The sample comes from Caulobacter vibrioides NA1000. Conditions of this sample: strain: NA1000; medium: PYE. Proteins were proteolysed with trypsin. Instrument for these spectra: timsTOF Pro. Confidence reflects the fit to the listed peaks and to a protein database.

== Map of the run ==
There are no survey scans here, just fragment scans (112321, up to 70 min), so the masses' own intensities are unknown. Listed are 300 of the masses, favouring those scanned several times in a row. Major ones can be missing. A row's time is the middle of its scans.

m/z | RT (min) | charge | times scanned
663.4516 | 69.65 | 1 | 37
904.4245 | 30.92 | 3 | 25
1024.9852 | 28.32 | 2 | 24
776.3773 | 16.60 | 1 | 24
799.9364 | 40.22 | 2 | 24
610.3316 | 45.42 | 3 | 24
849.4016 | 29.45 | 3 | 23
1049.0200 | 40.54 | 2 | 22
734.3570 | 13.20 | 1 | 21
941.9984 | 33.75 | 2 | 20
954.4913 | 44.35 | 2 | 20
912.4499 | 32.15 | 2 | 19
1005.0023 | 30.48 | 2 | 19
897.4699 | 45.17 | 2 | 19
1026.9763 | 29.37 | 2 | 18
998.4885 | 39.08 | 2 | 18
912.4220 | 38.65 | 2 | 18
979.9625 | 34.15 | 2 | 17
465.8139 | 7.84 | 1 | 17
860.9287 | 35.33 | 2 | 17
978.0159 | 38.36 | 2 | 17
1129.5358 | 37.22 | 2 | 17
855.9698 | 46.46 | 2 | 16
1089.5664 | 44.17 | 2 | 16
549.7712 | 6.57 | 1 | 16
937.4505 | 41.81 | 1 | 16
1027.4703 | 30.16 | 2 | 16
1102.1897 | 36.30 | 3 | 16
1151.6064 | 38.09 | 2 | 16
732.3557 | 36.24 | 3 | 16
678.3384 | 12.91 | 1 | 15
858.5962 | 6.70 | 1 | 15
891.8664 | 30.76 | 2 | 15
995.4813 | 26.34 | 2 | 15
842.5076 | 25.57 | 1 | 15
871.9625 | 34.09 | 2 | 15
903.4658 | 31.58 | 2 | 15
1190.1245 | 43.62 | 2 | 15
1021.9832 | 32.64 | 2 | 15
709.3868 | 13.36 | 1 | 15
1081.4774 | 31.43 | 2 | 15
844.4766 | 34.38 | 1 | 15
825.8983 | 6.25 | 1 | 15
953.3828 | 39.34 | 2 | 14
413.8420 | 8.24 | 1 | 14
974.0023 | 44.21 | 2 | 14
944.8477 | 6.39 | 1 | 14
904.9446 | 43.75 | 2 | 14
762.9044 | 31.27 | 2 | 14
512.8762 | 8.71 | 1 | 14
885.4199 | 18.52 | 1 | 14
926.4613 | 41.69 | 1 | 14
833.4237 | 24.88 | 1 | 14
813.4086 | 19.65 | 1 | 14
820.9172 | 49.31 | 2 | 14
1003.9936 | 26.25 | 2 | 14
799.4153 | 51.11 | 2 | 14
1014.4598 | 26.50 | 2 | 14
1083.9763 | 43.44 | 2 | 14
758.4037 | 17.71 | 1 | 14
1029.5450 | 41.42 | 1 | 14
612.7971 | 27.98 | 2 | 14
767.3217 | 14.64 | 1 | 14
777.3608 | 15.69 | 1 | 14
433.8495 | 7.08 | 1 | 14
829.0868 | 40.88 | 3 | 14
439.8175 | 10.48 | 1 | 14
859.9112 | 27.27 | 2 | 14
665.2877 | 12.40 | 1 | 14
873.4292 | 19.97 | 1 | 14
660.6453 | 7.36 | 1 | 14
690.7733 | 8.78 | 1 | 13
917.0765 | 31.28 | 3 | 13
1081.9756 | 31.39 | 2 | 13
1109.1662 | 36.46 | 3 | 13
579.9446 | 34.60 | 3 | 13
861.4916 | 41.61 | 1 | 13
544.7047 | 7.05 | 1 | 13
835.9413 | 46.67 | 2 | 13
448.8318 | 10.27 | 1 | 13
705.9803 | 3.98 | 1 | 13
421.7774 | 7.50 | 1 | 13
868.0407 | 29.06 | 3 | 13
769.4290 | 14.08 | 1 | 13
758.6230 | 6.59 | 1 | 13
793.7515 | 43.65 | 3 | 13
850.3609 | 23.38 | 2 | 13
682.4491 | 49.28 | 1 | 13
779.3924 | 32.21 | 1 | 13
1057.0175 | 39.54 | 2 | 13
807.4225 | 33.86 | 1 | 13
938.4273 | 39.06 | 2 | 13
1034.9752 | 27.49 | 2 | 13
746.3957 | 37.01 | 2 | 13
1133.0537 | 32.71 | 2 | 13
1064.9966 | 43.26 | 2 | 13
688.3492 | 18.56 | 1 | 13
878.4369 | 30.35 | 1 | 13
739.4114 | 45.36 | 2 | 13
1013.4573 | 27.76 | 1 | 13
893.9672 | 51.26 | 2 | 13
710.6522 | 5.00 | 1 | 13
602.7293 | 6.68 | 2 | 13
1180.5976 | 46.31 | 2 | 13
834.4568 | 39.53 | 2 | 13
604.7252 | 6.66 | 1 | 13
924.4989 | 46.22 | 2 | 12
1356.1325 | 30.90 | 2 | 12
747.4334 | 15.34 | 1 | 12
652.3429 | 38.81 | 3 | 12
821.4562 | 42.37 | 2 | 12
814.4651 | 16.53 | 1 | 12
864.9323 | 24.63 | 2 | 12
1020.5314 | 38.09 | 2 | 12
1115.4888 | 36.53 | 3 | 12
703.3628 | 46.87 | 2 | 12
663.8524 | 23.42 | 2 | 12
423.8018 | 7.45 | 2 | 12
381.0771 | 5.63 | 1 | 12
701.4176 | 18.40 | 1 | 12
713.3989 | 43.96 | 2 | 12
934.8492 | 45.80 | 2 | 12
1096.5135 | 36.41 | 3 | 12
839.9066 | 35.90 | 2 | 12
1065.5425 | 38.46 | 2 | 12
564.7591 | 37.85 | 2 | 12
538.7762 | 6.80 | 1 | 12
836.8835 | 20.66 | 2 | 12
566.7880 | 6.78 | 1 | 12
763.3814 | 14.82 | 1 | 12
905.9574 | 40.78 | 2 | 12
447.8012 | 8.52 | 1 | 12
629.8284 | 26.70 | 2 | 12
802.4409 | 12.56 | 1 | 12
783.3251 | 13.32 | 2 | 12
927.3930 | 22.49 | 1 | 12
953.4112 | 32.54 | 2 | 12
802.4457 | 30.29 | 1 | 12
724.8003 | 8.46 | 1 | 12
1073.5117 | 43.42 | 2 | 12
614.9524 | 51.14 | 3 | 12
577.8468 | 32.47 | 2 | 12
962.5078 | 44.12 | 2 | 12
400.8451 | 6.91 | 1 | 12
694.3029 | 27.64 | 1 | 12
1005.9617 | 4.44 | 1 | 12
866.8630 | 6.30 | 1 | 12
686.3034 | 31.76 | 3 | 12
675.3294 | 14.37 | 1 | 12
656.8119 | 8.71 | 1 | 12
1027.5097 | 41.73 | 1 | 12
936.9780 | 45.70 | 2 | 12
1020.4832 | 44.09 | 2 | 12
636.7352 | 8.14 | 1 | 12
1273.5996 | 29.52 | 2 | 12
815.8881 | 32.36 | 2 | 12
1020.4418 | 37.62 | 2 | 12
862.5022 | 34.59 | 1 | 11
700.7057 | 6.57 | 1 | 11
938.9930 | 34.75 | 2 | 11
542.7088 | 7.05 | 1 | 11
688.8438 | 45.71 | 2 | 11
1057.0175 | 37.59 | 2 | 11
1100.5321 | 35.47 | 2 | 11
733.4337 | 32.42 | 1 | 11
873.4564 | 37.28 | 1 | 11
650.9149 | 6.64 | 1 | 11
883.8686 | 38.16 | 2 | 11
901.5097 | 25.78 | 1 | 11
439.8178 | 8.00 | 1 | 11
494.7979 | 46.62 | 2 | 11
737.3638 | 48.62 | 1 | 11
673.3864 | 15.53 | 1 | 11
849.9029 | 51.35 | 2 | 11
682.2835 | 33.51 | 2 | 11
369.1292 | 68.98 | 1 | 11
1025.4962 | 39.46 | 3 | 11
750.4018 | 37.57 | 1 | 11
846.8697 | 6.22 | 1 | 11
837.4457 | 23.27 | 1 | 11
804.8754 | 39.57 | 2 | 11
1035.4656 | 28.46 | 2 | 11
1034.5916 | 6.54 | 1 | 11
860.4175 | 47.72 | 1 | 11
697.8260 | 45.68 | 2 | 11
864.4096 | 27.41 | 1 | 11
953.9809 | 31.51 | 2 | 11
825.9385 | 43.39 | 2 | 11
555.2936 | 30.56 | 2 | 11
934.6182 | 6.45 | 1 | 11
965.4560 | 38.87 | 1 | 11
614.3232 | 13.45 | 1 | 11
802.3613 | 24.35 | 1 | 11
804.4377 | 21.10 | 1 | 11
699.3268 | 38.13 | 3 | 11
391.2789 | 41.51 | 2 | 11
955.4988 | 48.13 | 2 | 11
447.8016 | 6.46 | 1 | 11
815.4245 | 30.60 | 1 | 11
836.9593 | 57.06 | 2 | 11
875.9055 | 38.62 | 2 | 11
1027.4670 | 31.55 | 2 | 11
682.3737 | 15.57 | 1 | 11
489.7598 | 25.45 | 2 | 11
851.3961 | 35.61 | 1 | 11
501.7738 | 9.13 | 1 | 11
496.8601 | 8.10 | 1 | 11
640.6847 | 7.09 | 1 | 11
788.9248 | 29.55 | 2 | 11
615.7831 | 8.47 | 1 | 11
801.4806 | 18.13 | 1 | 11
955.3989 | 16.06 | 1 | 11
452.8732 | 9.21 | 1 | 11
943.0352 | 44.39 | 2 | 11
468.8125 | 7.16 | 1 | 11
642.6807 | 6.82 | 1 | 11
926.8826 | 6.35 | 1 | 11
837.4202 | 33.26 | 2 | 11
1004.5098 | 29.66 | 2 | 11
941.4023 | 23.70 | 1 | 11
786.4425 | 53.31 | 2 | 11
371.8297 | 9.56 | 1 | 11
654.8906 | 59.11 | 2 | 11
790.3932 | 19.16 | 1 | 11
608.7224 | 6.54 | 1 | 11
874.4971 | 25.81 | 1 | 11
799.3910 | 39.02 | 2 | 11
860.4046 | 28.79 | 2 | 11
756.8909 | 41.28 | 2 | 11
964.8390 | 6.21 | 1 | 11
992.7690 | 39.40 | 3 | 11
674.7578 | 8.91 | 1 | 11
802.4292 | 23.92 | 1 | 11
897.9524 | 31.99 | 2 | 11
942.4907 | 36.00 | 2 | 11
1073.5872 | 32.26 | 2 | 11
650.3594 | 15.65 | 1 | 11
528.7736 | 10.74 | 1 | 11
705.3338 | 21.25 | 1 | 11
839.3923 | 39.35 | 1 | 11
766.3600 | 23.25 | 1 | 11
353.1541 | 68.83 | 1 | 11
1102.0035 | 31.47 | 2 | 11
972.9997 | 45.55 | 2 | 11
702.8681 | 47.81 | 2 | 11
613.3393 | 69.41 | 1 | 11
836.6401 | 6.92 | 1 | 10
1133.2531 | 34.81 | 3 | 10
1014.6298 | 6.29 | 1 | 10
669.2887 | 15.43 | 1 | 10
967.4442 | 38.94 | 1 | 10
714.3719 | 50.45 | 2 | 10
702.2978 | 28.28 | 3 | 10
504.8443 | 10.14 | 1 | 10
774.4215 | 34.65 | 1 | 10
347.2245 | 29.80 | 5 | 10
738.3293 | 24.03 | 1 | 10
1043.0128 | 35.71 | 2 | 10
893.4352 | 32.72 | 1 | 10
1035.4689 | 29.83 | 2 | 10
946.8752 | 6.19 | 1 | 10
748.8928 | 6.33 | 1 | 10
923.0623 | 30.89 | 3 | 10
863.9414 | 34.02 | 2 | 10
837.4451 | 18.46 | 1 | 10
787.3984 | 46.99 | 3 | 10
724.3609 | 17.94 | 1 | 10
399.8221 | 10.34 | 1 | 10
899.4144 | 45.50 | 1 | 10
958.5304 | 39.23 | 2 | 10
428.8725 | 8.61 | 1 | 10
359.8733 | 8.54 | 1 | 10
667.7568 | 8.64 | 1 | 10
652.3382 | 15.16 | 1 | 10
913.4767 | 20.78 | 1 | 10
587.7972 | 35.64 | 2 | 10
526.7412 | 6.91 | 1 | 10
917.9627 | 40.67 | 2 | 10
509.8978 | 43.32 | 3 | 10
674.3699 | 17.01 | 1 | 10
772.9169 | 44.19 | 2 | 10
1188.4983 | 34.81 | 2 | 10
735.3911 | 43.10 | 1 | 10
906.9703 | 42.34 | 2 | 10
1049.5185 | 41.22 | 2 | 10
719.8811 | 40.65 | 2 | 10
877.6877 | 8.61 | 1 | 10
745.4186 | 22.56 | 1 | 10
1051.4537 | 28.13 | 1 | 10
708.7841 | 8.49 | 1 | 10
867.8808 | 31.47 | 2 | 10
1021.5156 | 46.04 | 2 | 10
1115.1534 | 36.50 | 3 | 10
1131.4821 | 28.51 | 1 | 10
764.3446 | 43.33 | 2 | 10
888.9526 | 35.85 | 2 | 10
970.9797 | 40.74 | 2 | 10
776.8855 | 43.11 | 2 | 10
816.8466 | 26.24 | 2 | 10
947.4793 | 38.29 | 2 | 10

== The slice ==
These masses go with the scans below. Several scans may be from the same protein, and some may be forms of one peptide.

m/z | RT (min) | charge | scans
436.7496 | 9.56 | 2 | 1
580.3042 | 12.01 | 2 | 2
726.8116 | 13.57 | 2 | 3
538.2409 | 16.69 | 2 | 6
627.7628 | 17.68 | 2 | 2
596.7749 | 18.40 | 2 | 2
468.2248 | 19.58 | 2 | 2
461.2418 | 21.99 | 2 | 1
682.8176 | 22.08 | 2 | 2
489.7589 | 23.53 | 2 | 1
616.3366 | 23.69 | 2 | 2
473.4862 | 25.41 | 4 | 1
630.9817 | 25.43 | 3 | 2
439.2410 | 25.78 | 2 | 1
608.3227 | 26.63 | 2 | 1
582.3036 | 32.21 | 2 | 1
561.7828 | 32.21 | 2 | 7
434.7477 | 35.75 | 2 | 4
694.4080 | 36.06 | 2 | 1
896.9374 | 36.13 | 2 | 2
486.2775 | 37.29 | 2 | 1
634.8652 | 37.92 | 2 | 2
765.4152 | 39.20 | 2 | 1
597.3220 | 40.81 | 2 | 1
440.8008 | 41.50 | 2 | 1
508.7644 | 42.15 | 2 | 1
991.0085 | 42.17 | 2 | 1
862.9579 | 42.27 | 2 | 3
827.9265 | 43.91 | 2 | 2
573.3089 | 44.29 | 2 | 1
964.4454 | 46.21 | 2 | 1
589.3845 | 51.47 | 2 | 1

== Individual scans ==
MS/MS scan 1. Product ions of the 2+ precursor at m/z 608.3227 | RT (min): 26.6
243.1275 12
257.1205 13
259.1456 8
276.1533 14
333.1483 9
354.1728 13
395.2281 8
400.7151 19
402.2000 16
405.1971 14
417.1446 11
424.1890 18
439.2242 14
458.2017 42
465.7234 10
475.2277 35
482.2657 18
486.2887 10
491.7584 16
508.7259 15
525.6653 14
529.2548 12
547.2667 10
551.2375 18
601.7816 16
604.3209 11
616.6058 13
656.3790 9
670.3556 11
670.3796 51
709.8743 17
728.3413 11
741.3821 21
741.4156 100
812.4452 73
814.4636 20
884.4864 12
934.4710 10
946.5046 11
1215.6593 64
Ion assignments: 257.1205 (internal-NAA) | 276.1533 (y2) | 395.2281 (internal-PSPL) | 458.2017 (b5-NH3) | 475.2277 (b5) | 486.2887 (y4) | 670.3796 (y6) | 741.4156 (y7) | 812.4452 (y8)
Peptide: AFNAAAPSPLEK
Assignment confidence: fairly confident
Next best: nothing close

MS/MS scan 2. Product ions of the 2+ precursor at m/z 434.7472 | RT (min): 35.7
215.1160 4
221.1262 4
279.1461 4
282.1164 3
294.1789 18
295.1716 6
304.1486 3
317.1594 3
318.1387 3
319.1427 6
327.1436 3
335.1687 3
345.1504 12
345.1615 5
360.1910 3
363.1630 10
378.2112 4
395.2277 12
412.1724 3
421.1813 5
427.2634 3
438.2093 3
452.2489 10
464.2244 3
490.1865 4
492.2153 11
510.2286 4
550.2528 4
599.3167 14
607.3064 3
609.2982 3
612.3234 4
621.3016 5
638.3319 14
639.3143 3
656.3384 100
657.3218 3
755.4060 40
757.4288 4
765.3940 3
Ion assignments: 294.1789 (y2) | 363.1630 (internal-GFGT) | 378.2112 (y7++) | 395.2277 (y3) | 452.2489 (y4) | 599.3167 (y5) | 638.3319 (y6-H2O) | 639.3143 (y6-NH3) | 656.3384 (y6) | 755.4060 (y7)
Peptide: LVGFGTFK
Assignment confidence: confident
Next best: nothing close

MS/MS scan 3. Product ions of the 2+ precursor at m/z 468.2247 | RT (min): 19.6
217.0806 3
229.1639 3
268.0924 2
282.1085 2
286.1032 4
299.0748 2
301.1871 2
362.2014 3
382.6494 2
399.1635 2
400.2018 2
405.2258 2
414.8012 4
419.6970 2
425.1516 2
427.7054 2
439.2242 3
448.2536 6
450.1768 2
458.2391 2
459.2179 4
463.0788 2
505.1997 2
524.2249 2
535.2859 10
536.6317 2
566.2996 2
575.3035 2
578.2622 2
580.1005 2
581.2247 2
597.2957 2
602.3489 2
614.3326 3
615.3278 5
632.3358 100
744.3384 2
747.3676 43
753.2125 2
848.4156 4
Ion assignments: 217.0806 (internal-TD) | 286.1032 (b3-H2O) | 301.1871 (y3) | 448.2536 (y4) | 459.2179 (prec-H2O++) | 535.2859 (y5) | 614.3326 (y6-H2O) | 632.3358 (y6) | 747.3676 (y7) | 848.4156 (y8)
Peptide: STDPSFGPK
Assignment confidence: confident
Next best: nothing close

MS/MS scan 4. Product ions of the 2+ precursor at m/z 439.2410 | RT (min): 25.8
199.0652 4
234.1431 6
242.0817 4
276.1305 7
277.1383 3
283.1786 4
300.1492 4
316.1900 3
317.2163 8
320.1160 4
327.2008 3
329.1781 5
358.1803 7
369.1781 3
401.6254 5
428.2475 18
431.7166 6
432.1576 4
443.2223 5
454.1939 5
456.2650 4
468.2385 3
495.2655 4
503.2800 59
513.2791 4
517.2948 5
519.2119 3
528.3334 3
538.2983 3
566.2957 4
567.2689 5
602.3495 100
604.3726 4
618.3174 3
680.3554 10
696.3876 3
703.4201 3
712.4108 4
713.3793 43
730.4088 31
Ion assignments: 276.1305 (b2) | 317.2163 (y3) | 358.1803 (b3-NH3) | 428.2475 (y4-H2O) | 503.2800 (y5) | 602.3495 (y6) | 713.3793 (y7-NH3) | 730.4088 (y7)
Peptide: FQVGEGLK
Assignment confidence: confident
Next best: nothing close

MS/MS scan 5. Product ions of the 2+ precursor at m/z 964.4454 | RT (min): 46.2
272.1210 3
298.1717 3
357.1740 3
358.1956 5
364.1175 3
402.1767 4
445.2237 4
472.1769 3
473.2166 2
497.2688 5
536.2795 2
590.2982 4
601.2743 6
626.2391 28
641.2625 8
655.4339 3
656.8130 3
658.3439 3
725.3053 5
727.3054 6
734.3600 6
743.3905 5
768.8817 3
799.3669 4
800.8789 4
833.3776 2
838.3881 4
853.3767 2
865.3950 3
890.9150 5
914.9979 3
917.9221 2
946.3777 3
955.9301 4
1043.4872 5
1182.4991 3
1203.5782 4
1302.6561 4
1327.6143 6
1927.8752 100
Ion assignments: 402.1767 (b4) | 445.2237 (a5) | 473.2166 (b5) | 601.2743 (b6) | 626.2391 (y5) | 641.2625 (b7-NH3) | 725.3053 (y6) | 768.8817 (b15++) | 799.3669 (y15++) | 838.3881 (y7) | 890.9150 (b17++) | 955.9301 (prec-NH3++) | 1203.5782 (b12) | 1302.6561 (b13) | 1327.6143 (y12) | 1927.8752 (prec)
Peptide: QAMAAQGLDGFLVPHEDE
Assignment confidence: confident
Next best: nothing close

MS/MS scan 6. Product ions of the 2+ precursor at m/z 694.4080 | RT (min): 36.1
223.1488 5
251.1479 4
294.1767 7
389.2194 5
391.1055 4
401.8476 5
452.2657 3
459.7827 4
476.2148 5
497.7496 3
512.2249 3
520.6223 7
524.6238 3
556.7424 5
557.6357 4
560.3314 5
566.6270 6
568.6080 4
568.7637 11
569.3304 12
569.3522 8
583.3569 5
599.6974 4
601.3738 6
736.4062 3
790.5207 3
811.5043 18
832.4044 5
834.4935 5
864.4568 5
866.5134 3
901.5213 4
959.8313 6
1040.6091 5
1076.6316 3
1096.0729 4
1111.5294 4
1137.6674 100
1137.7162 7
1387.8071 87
Ion assignments: 251.1479 (b2) | 389.2194 (y3) | 560.3314 (y10-H2O++) | 569.3304 (y10++) | 583.3569 (y5-H2O) | 601.3738 (y5) | 811.5043 (y7) | 1040.6091 (y9) | 1137.6674 (y10) | 1387.8071 (prec)
Peptide: HLPQTPLLVVDR
Assignment confidence: tentative
Next best: nothing close

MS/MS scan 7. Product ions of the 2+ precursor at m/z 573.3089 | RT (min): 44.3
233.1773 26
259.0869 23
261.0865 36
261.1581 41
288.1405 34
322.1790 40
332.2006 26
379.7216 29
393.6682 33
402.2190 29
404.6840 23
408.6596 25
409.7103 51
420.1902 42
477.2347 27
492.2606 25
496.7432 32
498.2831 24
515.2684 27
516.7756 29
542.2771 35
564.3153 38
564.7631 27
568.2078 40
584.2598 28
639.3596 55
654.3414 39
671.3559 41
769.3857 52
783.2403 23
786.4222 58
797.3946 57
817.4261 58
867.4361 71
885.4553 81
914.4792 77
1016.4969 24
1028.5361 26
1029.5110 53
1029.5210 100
Ion assignments: 261.1581 (b2) | 332.2006 (b3) | 516.7756 (y9++) | 639.3596 (b6) | 786.4222 (b7) | 797.3946 (y7-NH3) | 885.4553 (y8) | 914.4792 (b8) | 1028.5361 (b9)
Peptide: LFALHGFQNV
Assignment confidence: confident
Next best: nothing close

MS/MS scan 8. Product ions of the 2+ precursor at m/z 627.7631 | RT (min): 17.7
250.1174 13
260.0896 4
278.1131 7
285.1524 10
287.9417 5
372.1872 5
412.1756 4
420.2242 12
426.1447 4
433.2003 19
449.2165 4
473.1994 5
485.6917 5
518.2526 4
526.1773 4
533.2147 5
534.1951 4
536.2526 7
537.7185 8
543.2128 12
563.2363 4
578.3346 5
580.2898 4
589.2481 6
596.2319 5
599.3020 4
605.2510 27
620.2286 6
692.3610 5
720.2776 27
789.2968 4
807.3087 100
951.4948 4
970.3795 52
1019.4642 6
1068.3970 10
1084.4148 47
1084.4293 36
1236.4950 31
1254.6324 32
Ion assignments: 250.1174 (internal-NY-CO) | 278.1131 (internal-NY) | 285.1524 (b3) | 433.2003 (y3) | 485.6917 (y8++) | 534.1951 (y9-NH3++) | 605.2510 (y5) | 720.2776 (y6) | 789.2968 (y7-H2O) | 807.3087 (y7) | 970.3795 (y8) | 1084.4148 (y9)
Peptide: GLNYSDGDEER
Assignment confidence: confident
Next best: nothing close

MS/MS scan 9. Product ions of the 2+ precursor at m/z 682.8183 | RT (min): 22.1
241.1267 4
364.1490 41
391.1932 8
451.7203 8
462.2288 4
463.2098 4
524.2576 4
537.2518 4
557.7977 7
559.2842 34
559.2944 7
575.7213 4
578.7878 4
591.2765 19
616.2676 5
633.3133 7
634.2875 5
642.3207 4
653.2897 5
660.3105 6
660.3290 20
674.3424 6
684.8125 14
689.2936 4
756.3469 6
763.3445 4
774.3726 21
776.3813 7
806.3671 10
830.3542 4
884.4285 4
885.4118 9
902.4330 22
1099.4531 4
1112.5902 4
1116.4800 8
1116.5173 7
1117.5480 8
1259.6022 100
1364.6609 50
Ion assignments: 364.1490 (b3) | 391.1932 (y3) | 451.7203 (y8++) | 462.2288 (y4) | 559.2842 (y5) | 591.2765 (b5) | 642.3207 (y6-H2O) | 660.3290 (y6) | 774.3726 (y7) | 806.3671 (b7) | 884.4285 (y8-H2O) | 885.4118 (b8-H2O) | 902.4330 (y8) | 1116.5173 (y10)
Peptide: TFDVQNTPASER
Assignment confidence: fairly confident
Next best: nothing close

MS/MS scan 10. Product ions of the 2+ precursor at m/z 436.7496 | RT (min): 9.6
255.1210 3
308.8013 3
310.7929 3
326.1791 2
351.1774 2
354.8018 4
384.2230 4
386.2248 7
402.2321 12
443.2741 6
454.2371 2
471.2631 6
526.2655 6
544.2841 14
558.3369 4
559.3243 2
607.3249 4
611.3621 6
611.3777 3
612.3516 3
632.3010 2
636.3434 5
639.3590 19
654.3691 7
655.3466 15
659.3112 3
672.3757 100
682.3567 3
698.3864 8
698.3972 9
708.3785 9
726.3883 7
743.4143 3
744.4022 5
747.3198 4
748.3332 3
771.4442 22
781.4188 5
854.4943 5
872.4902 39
Ion assignments: 384.2230 (y4-H2O) | 386.2248 (y7++) | 402.2321 (y4) | 443.2741 (a4) | 454.2371 (b4-NH3) | 471.2631 (b4) | 558.3369 (y5) | 611.3621 (a6) | 639.3590 (b6) | 654.3691 (y6-H2O) | 655.3466 (y6-NH3) | 672.3757 (y6) | 698.3864 (a7) | 708.3785 (b7-H2O) | 726.3883 (b7) | 771.4442 (y7) | 872.4902 (prec)
Peptide: TVNRPASK
Assignment confidence: confident
Next best: nothing close

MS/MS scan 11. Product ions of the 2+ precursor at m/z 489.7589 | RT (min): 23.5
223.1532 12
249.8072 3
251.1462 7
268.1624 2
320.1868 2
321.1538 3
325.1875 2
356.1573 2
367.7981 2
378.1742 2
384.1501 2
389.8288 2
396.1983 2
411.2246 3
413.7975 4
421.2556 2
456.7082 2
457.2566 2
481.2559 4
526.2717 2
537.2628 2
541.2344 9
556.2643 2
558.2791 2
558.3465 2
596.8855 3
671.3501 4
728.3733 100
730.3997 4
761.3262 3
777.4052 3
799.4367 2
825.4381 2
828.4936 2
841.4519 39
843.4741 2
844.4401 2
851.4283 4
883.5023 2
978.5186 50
Ion assignments: 223.1532 (a2) | 251.1462 (b2) | 321.1538 (y2-NH3) | 378.1742 (y3-NH3) | 421.2556 (b4) | 481.2559 (prec-NH3++) | 541.2344 (y4-NH3) | 671.3501 (y5) | 728.3733 (y6) | 841.4519 (y7) | 978.5186 (prec)
Peptide: HIGIYGYR
Assignment confidence: confident
Next best: nothing close

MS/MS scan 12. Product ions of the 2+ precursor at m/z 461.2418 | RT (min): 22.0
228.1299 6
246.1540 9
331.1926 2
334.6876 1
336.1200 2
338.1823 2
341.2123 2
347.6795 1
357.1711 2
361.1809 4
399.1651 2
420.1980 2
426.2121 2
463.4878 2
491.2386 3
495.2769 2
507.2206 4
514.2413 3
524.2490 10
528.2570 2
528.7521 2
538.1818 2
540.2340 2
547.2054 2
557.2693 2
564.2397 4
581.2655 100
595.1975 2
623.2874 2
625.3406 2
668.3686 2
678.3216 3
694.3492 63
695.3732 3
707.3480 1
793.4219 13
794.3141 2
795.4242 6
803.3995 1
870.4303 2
Ion assignments: 228.1299 (b3) | 246.1540 (y2) | 336.1200 (internal-GYD) | 341.2123 (b4) | 347.6795 (y6++) | 361.1809 (y3) | 507.2206 (y4-NH3) | 524.2490 (y4) | 564.2397 (y5-NH3) | 581.2655 (y5) | 694.3492 (y6) | 793.4219 (y7)
Peptide: GAVIGYDAR
Assignment confidence: confident
Next best: nothing close

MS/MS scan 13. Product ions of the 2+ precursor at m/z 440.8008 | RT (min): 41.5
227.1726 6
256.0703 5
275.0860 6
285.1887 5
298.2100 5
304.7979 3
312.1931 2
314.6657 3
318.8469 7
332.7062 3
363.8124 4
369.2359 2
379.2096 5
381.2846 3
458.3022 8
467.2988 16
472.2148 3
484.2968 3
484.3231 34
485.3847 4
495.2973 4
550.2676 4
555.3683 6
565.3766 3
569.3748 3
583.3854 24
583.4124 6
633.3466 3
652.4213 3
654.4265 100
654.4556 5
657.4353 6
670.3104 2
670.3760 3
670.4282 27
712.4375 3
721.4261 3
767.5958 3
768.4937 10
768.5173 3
Ion assignments: 227.1726 (b2) | 298.2100 (b3) | 467.2988 (y4-NH3) | 484.3231 (y4) | 583.3854 (y5) | 654.4265 (y6)
Peptide: LIAVPVLR
Assignment confidence: fairly confident
Next best: nothing close

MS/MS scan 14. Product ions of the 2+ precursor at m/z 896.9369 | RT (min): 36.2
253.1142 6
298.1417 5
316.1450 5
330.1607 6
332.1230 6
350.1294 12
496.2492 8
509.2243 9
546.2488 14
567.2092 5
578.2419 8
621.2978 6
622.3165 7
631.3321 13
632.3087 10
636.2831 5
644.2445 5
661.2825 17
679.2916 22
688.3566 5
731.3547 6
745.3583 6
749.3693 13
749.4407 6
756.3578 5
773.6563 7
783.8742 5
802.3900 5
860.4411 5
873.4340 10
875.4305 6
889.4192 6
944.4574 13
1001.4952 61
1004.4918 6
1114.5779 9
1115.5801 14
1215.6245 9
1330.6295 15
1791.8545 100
Ion assignments: 298.1417 (b3-H2O) | 316.1450 (b3) | 578.2419 (b5) | 631.3321 (y6) | 661.2825 (b6-H2O) | 679.2916 (b6) | 688.3566 (y7) | 802.3900 (y8) | 873.4340 (y9) | 944.4574 (y10) | 1001.4952 (y11) | 1114.5779 (y12) | 1215.6245 (y13) | 1330.6295 (y14)
Peptide: DLSFDTIGAANGHGALPH
Assignment confidence: confident
Next best: nothing close

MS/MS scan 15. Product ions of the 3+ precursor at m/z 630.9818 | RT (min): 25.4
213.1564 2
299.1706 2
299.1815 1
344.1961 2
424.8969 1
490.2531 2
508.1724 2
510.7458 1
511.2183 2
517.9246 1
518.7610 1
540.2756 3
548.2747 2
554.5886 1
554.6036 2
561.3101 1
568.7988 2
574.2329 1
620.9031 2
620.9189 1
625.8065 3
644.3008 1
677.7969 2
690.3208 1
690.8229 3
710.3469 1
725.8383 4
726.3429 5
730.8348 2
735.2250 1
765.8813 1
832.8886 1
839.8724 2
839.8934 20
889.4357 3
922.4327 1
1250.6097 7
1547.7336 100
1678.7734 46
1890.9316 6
Ion assignments: 213.1564 (b2) | 344.1961 (b3) | 518.7610 (y9++) | 540.2756 (y4) | 625.8065 (y11++) | 690.3208 (y12++) | 725.8383 (y13++) | 726.3429 (y13++ isotope) | 839.8934 (y15++) | 889.4357 (y16++) | 922.4327 (y8-NH3) | 1250.6097 (y11) | 1547.7336 (y14) | 1678.7734 (y15) | 1890.9316 (prec)
Peptide: IVMPAEDVPGGERPMHR
Assignment confidence: confident
Next best: nothing close

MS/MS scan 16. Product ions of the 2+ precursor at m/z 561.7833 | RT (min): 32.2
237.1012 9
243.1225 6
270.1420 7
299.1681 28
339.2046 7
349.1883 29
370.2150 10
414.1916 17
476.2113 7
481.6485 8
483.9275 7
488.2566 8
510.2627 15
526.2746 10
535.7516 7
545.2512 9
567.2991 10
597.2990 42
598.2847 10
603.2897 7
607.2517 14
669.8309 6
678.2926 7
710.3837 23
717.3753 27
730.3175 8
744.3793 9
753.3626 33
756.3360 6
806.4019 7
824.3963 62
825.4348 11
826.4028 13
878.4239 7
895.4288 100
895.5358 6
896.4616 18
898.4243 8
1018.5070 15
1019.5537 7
Ion assignments: 299.1681 (b3) | 349.1883 (y3) | 370.2150 (b4) | 567.2991 (y5) | 753.3626 (y7) | 806.4019 (y8-H2O) | 824.3963 (y8) | 878.4239 (y9-NH3) | 895.4288 (y9)
Peptide: NLAAADAFMAK
Assignment confidence: confident
Next best: nothing close

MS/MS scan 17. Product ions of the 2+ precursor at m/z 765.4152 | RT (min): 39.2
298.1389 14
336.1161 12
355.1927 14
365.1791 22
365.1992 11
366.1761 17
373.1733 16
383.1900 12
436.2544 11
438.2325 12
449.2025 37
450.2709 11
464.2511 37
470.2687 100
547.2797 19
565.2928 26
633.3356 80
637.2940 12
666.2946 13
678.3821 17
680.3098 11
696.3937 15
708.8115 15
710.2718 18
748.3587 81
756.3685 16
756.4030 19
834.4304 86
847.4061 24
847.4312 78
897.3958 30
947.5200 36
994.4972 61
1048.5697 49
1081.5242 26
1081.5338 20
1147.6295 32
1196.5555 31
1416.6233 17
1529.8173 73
Ion assignments: 355.1927 (a4) | 365.1791 (b4-H2O) | 383.1900 (b4) | 438.2325 (y3) | 464.2511 (b5-H2O) | 565.2928 (b6-H2O) | 678.3821 (b7-H2O) | 696.3937 (b7) | 756.4030 (prec-H2O++) | 834.4304 (y7) | 947.5200 (y8) | 1048.5697 (y9) | 1147.6295 (y10) | 1529.8173 (prec)
Peptide: EPGVVTLPQ(+0.98)GLQYK
Assignment confidence: leaning
Next best: nothing close

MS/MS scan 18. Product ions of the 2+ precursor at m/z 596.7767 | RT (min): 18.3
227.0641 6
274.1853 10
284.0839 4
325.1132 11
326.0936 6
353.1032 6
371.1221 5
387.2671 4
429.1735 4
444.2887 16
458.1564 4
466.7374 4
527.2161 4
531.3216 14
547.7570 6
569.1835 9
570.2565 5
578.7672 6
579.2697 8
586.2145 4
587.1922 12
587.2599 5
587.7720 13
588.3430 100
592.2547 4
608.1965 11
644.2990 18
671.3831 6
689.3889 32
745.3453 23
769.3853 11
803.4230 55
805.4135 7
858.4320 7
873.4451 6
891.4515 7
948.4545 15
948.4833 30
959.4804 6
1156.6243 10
Ion assignments: none
Peptide: unidentified

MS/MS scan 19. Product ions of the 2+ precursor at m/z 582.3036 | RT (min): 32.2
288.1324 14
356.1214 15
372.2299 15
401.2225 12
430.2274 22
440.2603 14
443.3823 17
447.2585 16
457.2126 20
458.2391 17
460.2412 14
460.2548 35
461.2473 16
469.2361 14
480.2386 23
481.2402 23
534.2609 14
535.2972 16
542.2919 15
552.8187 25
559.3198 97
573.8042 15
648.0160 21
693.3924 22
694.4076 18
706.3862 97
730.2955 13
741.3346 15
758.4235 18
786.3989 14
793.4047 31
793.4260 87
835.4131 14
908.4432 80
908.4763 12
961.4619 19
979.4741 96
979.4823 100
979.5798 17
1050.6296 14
Ion assignments: 460.2548 (y4) | 481.2402 (y9-H2O++) | 542.2919 (y5-NH3) | 559.3198 (y5) | 706.3862 (y6) | 793.4260 (y7) | 908.4432 (y8) | 961.4619 (y9-H2O) | 979.4823 (y9)
Peptide: ALADSFVVADR
Assignment confidence: confident
Next best: nothing close

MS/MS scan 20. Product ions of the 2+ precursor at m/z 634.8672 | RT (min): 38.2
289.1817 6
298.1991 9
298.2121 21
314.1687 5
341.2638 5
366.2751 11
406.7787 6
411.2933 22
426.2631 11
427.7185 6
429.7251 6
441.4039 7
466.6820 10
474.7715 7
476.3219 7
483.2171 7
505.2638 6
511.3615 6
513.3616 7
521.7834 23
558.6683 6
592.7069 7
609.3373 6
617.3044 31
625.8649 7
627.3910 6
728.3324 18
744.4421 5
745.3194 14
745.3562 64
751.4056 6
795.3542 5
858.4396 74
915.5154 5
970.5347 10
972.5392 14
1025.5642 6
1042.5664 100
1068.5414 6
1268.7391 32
Ion assignments: 298.2121 (b3) | 411.2933 (b4) | 429.7251 (y7++) | 521.7834 (y9++) | 617.3044 (y5) | 625.8649 (prec-H2O++) | 728.3324 (y6-NH3) | 745.3562 (y6) | 858.4396 (y7) | 1042.5664 (y9)
Peptide: LLAILQNDVNR
Assignment confidence: confident
Next best: nothing close

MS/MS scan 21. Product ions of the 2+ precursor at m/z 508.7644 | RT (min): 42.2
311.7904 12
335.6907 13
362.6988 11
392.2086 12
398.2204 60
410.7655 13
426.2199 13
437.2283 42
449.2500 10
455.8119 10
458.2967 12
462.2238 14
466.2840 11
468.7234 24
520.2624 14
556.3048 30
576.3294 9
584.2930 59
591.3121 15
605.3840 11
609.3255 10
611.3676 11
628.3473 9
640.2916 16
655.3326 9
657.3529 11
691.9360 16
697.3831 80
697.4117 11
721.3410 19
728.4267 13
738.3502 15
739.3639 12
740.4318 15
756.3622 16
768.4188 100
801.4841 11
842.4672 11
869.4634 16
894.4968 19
Ion assignments: 398.2204 (b3) | 426.2199 (y7-H2O++) | 437.2283 (internal-LHW) | 556.3048 (a4) | 584.2930 (b4) | 697.3831 (b5) | 738.3502 (y6-H2O) | 756.3622 (y6) | 768.4188 (b6) | 869.4634 (b7)
Peptide: FLHWLATE
Assignment confidence: confident
Next best: nothing close

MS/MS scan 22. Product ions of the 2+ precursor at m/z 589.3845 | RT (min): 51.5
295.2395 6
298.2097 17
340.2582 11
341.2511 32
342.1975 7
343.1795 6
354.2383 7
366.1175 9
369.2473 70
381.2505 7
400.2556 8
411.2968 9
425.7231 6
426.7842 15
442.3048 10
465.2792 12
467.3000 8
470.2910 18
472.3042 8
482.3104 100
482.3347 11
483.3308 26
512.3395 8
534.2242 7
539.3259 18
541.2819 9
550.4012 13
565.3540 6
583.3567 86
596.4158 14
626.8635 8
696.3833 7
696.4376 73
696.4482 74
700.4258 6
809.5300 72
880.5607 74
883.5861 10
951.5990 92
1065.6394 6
Ion assignments: 298.2097 (b3) | 369.2473 (b4) | 465.2792 (y4-NH3) | 467.3000 (y9-H2O++) | 482.3104 (y4) | 482.3347 (b5) | 565.3540 (y5-H2O) | 583.3567 (y5) | 696.4376 (y6) | 809.5300 (y7) | 880.5607 (y8) | 951.5990 (y9)
Peptide: ILAALLTPPLR
Assignment confidence: confident
Next best: nothing close

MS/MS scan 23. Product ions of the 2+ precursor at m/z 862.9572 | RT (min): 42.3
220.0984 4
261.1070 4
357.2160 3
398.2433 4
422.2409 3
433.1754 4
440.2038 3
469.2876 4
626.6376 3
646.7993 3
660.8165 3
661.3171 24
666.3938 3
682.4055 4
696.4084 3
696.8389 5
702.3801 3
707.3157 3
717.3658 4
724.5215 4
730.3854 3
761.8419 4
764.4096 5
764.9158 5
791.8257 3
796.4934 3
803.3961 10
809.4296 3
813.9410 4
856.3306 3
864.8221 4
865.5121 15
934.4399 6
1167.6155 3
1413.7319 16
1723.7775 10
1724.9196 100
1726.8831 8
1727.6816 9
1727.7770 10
Ion assignments: 803.3961 (y8) | 809.4296 (b8) | 1413.7319 (y14) | 1724.9196 (prec)
Peptide: TPLPLSQ(+0.98)AIVNADGTAR
Assignment confidence: doubtful
Next best: nothing close

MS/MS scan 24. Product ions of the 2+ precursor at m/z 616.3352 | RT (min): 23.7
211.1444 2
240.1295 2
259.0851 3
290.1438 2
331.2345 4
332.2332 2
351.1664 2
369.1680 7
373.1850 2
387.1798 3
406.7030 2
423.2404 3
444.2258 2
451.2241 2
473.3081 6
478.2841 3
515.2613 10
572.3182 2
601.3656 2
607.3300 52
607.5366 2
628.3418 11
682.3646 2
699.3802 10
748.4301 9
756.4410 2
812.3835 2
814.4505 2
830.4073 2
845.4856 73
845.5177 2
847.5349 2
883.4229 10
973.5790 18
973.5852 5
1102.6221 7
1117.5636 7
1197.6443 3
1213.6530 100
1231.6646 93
Ion assignments: 331.2345 (y3) | 373.1850 (internal-PFQ) | 387.1798 (b3) | 406.7030 (b7-H2O++) | 423.2404 (y8++) | 444.2258 (internal-PFQA) | 451.2241 (b8++) | 473.3081 (y5) | 515.2613 (internal-PFQAA) | 601.3656 (y6) | 607.3300 (prec-H2O++) | 628.3418 (internal-PFQAAL) | 748.4301 (y7) | 812.3835 (b7-H2O) | 830.4073 (b7) | 845.4856 (y8) | 883.4229 (b8-H2O) | 973.5852 (y9) | 1102.6221 (y10) | 1231.6646 (prec)
Peptide: EEKPFQAALAK
Assignment confidence: confident
Next best: nothing close

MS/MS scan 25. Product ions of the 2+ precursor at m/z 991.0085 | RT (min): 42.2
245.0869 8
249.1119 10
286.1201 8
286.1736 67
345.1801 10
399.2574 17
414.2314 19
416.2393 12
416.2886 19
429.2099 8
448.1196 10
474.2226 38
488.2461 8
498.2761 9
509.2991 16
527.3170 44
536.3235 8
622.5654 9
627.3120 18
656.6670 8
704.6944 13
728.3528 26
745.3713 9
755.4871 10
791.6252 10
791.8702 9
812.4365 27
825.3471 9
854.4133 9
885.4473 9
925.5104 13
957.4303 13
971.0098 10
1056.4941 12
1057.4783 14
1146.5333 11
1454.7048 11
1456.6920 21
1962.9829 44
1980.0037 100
Ion assignments: 286.1201 (internal-PGM) | 286.1736 (b3) | 399.2574 (b4) | 414.2314 (internal-IVSN) | 498.2761 (internal-PGMIV) | 509.2991 (b5-H2O) | 527.3170 (b5) | 627.3120 (y5) | 791.8702 (y14++) | 812.4365 (b8) | 925.5104 (b9) | 957.4303 (y8) | 1056.4941 (y9) | 1454.7048 (y13)
Peptide: TIALQPGMIVSNEPGYYK
Assignment confidence: fairly confident
Next best: nothing close

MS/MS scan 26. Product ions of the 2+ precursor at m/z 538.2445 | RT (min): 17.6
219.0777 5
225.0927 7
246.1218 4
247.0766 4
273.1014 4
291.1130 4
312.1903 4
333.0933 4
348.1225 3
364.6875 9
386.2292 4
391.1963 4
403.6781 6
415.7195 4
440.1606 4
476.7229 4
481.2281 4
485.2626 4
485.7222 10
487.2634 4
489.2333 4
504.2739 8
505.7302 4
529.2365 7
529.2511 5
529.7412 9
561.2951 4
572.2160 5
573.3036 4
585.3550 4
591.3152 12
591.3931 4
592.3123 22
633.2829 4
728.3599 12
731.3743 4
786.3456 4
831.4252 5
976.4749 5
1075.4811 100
Ion assignments: 219.0777 (a2) | 247.0766 (b2) | 348.1225 (b3) | 364.6875 (y6++) | 391.1963 (y3) | 504.2739 (y4) | 529.2365 (prec-H2O++) | 529.7412 (prec-NH3++) | 572.2160 (b5) | 573.3036 (y5-H2O) | 591.3152 (y5) | 728.3599 (y6) | 1075.4811 (prec)
Peptide: DMTHSLSER
Assignment confidence: confident
Next best: nothing close

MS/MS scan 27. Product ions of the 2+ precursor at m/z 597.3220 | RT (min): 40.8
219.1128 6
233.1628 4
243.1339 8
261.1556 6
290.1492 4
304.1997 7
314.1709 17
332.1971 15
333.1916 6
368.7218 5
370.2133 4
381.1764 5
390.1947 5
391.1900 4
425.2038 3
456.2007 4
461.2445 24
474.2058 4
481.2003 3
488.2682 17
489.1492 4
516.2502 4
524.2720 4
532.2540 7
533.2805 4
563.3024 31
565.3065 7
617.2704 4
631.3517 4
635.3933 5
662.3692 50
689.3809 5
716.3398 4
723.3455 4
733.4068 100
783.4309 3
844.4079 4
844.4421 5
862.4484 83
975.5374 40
Ion assignments: 219.1128 (b2) | 243.1339 (internal-IE) | 304.1997 (a3) | 314.1709 (internal-IEA) | 332.1971 (b3) | 461.2445 (b4) | 488.2682 (y9++) | 563.3024 (y5) | 631.3517 (b6) | 662.3692 (y6) | 733.4068 (y7) | 844.4421 (y8-H2O) | 862.4484 (y8) | 975.5374 (y9)
Peptide: AFIEAVTDSLK
Assignment confidence: confident
Next best: nothing close

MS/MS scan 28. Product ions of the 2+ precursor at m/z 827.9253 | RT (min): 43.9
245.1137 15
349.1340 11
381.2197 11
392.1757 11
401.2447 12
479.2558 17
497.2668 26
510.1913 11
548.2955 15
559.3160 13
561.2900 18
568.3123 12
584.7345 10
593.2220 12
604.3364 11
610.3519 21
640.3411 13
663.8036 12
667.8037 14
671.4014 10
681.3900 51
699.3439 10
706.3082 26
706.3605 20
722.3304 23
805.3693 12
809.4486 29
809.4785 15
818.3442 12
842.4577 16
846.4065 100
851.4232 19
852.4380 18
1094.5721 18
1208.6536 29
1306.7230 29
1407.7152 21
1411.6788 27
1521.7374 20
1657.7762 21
Ion assignments: 349.1340 (y3) | 479.2558 (b5-H2O) | 497.2668 (b5) | 561.2900 (y5) | 568.3123 (b6) | 681.3900 (b7) | 809.4486 (b8) | 846.4065 (y8) | 1094.5721 (b11) | 1306.7230 (b13)
Peptide: APNTIALQPGMIVSNE
Assignment confidence: fairly confident
Next best: nothing close

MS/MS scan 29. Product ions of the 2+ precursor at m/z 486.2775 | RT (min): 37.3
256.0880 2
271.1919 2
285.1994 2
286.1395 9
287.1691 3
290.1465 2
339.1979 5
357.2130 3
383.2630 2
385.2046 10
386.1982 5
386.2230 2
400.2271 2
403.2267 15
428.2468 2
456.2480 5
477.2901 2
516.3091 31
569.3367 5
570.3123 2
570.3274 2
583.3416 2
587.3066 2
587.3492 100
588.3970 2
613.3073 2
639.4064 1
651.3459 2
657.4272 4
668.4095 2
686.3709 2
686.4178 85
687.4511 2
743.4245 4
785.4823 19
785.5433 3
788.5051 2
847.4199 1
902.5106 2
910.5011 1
Ion assignments: 286.1395 (b3) | 290.1465 (y2) | 357.2130 (a4) | 383.2630 (internal-VVAL) | 385.2046 (b4) | 386.1982 (y3-NH3) | 403.2267 (y3) | 428.2468 (a5) | 456.2480 (b5) | 516.3091 (y4) | 569.3367 (b6) | 570.3274 (y5-NH3) | 587.3492 (y5) | 668.4095 (y6-H2O) | 686.4178 (y6) | 785.4823 (y7)
Peptide: ADVVALLDR
Assignment confidence: confident
Next best: nothing close

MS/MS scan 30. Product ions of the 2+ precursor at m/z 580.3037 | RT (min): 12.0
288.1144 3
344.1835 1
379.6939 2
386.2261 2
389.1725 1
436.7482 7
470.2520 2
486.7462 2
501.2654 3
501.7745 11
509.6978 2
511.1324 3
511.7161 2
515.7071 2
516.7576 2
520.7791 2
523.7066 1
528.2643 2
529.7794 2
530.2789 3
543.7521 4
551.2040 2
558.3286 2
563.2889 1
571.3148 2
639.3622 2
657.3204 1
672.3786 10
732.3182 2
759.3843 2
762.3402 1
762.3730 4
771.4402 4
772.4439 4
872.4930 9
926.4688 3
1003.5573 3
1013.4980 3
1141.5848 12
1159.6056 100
Against scan 10, this peptide measures about 287.11 Da heavier. Shared peaks include that scan's y5, y6, y7 and y7++. Moved by the same mass: that scan's b6 to 926.4688 (b9 here), b7 to 1013.4980 (b10 here).
Ion assignments: 288.1144 (b3) | 379.6939 (b7++) | 386.2261 (y7++) | 389.1725 (b4) | 436.7482 (y8++) | 501.2654 (y9++) | 520.7791 (y10-H2O++) | 529.7794 (y10++) | 558.3286 (y5) | 672.3786 (y6) | 771.4402 (y7) | 872.4930 (y8) | 926.4688 (b9) | 1013.4980 (b10) | 1159.6056 (prec)
Peptide: TGETVNRPASK
Assignment confidence: confident
Next best: nothing close

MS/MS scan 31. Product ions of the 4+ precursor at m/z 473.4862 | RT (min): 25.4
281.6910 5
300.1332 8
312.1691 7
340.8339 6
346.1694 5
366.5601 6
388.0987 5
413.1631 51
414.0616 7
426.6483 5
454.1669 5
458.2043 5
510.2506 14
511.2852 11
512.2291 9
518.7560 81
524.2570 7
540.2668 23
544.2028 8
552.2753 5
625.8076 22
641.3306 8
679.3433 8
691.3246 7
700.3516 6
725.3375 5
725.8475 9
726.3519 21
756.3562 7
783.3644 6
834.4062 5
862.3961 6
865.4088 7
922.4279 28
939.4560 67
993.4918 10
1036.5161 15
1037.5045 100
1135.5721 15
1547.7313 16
Same neutral mass as scan 15, at another charge and at about the same time. Shared peaks include scan 15's y4, y9++, y11++, y13++ and y14.
Ion assignments: 346.1694 (y9+++) | 413.1631 (internal-PAED) | 510.2506 (y9-NH3++) | 512.2291 (internal-PAEDV) | 518.7560 (y9++) | 540.2668 (y4) | 625.8076 (y11++) | 641.3306 (b6) | 679.3433 (y5-NH3) | 725.8475 (y13++) | 756.3562 (b7) | 865.4088 (y7-NH3) | 922.4279 (y8-NH3) | 939.4560 (y8) | 1036.5161 (y9) | 1135.5721 (y10) | 1547.7313 (y14)
Peptide: IVMPAEDVPGGERPMHR
Assignment confidence: fairly confident
Next best: nothing close

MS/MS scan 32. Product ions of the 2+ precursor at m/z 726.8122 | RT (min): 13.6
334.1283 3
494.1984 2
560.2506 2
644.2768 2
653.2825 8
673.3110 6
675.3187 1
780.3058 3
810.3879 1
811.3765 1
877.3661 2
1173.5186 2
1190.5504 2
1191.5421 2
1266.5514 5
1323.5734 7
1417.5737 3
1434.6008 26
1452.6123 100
Ion assignments: 334.1283 (y3) | 494.1984 (b6-H2O) | 560.2506 (b11++) | 644.2768 (b13-H2O++) | 653.2825 (b13++) | 673.3110 (y6) | 780.3058 (b8) | 810.3879 (y7) | 877.3661 (b9) | 1173.5186 (b12-NH3) | 1190.5504 (b12) | 1266.5514 (y12) | 1323.5734 (y13) | 1452.6123 (prec)
Peptide: EGPNGGMHPNKADE
Assignment confidence: confident
Next best: nothing close

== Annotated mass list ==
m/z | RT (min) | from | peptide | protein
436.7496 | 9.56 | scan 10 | TVNRPASK | hup
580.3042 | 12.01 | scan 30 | TGETVNRPASK | hup
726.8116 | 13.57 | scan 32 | EGPNGGMHPNKADE | Peptidyl-prolyl cis-trans isomerase (A0A0H3CFU0)
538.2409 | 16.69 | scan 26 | DMTHSLSER | chvG
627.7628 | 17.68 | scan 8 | GLNYSDGDEER | Glucosyltransferase (A0A0H3C602)
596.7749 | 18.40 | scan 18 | unlabelled | -
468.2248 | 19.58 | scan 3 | STDPSFGPK | Xaa-pro aminopeptidase (A0A0H3C8H0)
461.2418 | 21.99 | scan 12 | GAVIGYDAR | Xaa-pro aminopeptidase (A0A0H3C8H0)
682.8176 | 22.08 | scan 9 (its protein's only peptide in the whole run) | TFDVQNTPASER | Glycerophosphotransferase-related protein (A0A0H3C7F6) (rests on one peptide)
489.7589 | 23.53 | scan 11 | HIGIYGYR | 3-deoxy-manno-octulosonate cytidylyltransferase (A0A0H3CB80)
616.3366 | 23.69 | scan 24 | EEKPFQAALAK | Glucosyltransferase (A0A0H3C602)
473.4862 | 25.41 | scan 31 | IVMPAEDVPGGERPMHR | Xaa-pro aminopeptidase (A0A0H3C8H0)
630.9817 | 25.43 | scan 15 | IVMPAEDVPGGERPMHR | Xaa-pro aminopeptidase (A0A0H3C8H0)
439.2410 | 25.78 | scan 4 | FQVGEGLK | hup
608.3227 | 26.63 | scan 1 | AFNAAAPSPLEK | 3-deoxy-manno-octulosonate cytidylyltransferase (A0A0H3CB80)
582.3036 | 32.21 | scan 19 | ALADSFVVADR | chvG
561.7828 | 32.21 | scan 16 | NLAAADAFMAK | Peptidyl-prolyl cis-trans isomerase (A0A0H3CFU0)
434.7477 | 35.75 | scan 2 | LVGFGTFK | hup
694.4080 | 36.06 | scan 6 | HLPQTPLLVVDR (uncertain) | Alanine racemase (A0A0H3CCM6), if the peptide is right
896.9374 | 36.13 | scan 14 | DLSFDTIGAANGHGALPH | Xaa-pro aminopeptidase (A0A0H3C8H0)
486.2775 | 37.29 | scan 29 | ADVVALLDR | TetR-family transcriptional regulator (A0A0H3C9Q1)
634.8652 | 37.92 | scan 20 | LLAILQNDVNR | chvG
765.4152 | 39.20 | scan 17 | EPGVVTLPQ(+0.98)GLQYK (uncertain) | Peptidyl-prolyl cis-trans isomerase (A0A0H3CFU0), if the peptide is right
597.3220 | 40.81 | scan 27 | AFIEAVTDSLK | hup
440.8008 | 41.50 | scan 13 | LIAVPVLR | chvG
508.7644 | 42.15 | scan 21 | FLHWLATE | Xaa-pro aminopeptidase (A0A0H3C8H0)
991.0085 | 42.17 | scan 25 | TIALQPGMIVSNEPGYYK | Xaa-pro aminopeptidase (A0A0H3C8H0)
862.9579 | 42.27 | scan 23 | TPLPLSQ(+0.98)AIVNADGTAR (only a guess) | Xaa-pro aminopeptidase (A0A0H3C8H0), if the peptide is right
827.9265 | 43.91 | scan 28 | APNTIALQPGMIVSNE | Xaa-pro aminopeptidase (A0A0H3C8H0)
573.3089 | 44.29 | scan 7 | LFALHGFQNV | TetR-family transcriptional regulator (A0A0H3C9Q1)
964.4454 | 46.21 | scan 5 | QAMAAQGLDGFLVPHEDE | Xaa-pro aminopeptidase (A0A0H3C8H0)
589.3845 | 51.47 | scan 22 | ILAALLTPPLR | TetR-family transcriptional regulator (A0A0H3C9Q1)

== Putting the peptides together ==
- Scans 1 and 11: 2 peptides of 3-deoxy-manno-octulosonate cytidylyltransferase (CCNA_03029, A0A0H3CB80). These scans cover residues 176-183 and 189-200 of its 245 residues.
- Scans 2, 4, 10, 27 and 30: 5 peptides of DNA-binding protein HU (hup, B8GX11). These scans cover residues 28-38, 45-52, 66-76 and 80-87 of its 92 residues.
- Scans 3, 5, 12, 14, 15, 21, 25, 28 and 31: 8 peptides of Xaa-pro aminopeptidase (CCNA_01593, A0A0H3C8H0). These scans cover residues 8-16, 23-40, 114-122, 334-341, 368-385, 497-517 and 530-546 of its 603 residues. Scan 23 may belong here too.
- Scans 7, 22 and 29: 3 peptides of TetR-family transcriptional regulator (CCNA_02161, A0A0H3C9Q1). These scans cover residues 33-42, 104-114 and 203-211 of its 222 residues.
- Scans 8 and 24: 2 peptides of Glucosyltransferase (CCNA_00501, A0A0H3C602). These scans cover residues 510-520 and 533-543 of its 559 residues.
- Scans 13, 19, 20 and 26: 4 peptides of histidine kinase (chvG, A0A0H3C4S8). These scans cover residues 117-127, 244-251, 288-296 and 337-347 of its 534 residues.
- Scans 16 and 32: 2 peptides of Peptidyl-prolyl cis-trans isomerase (CCNA_03751, A0A0H3CFU0). These scans cover residues 34-44 and 65-78 of its 170 residues. Scan 17 may belong here too.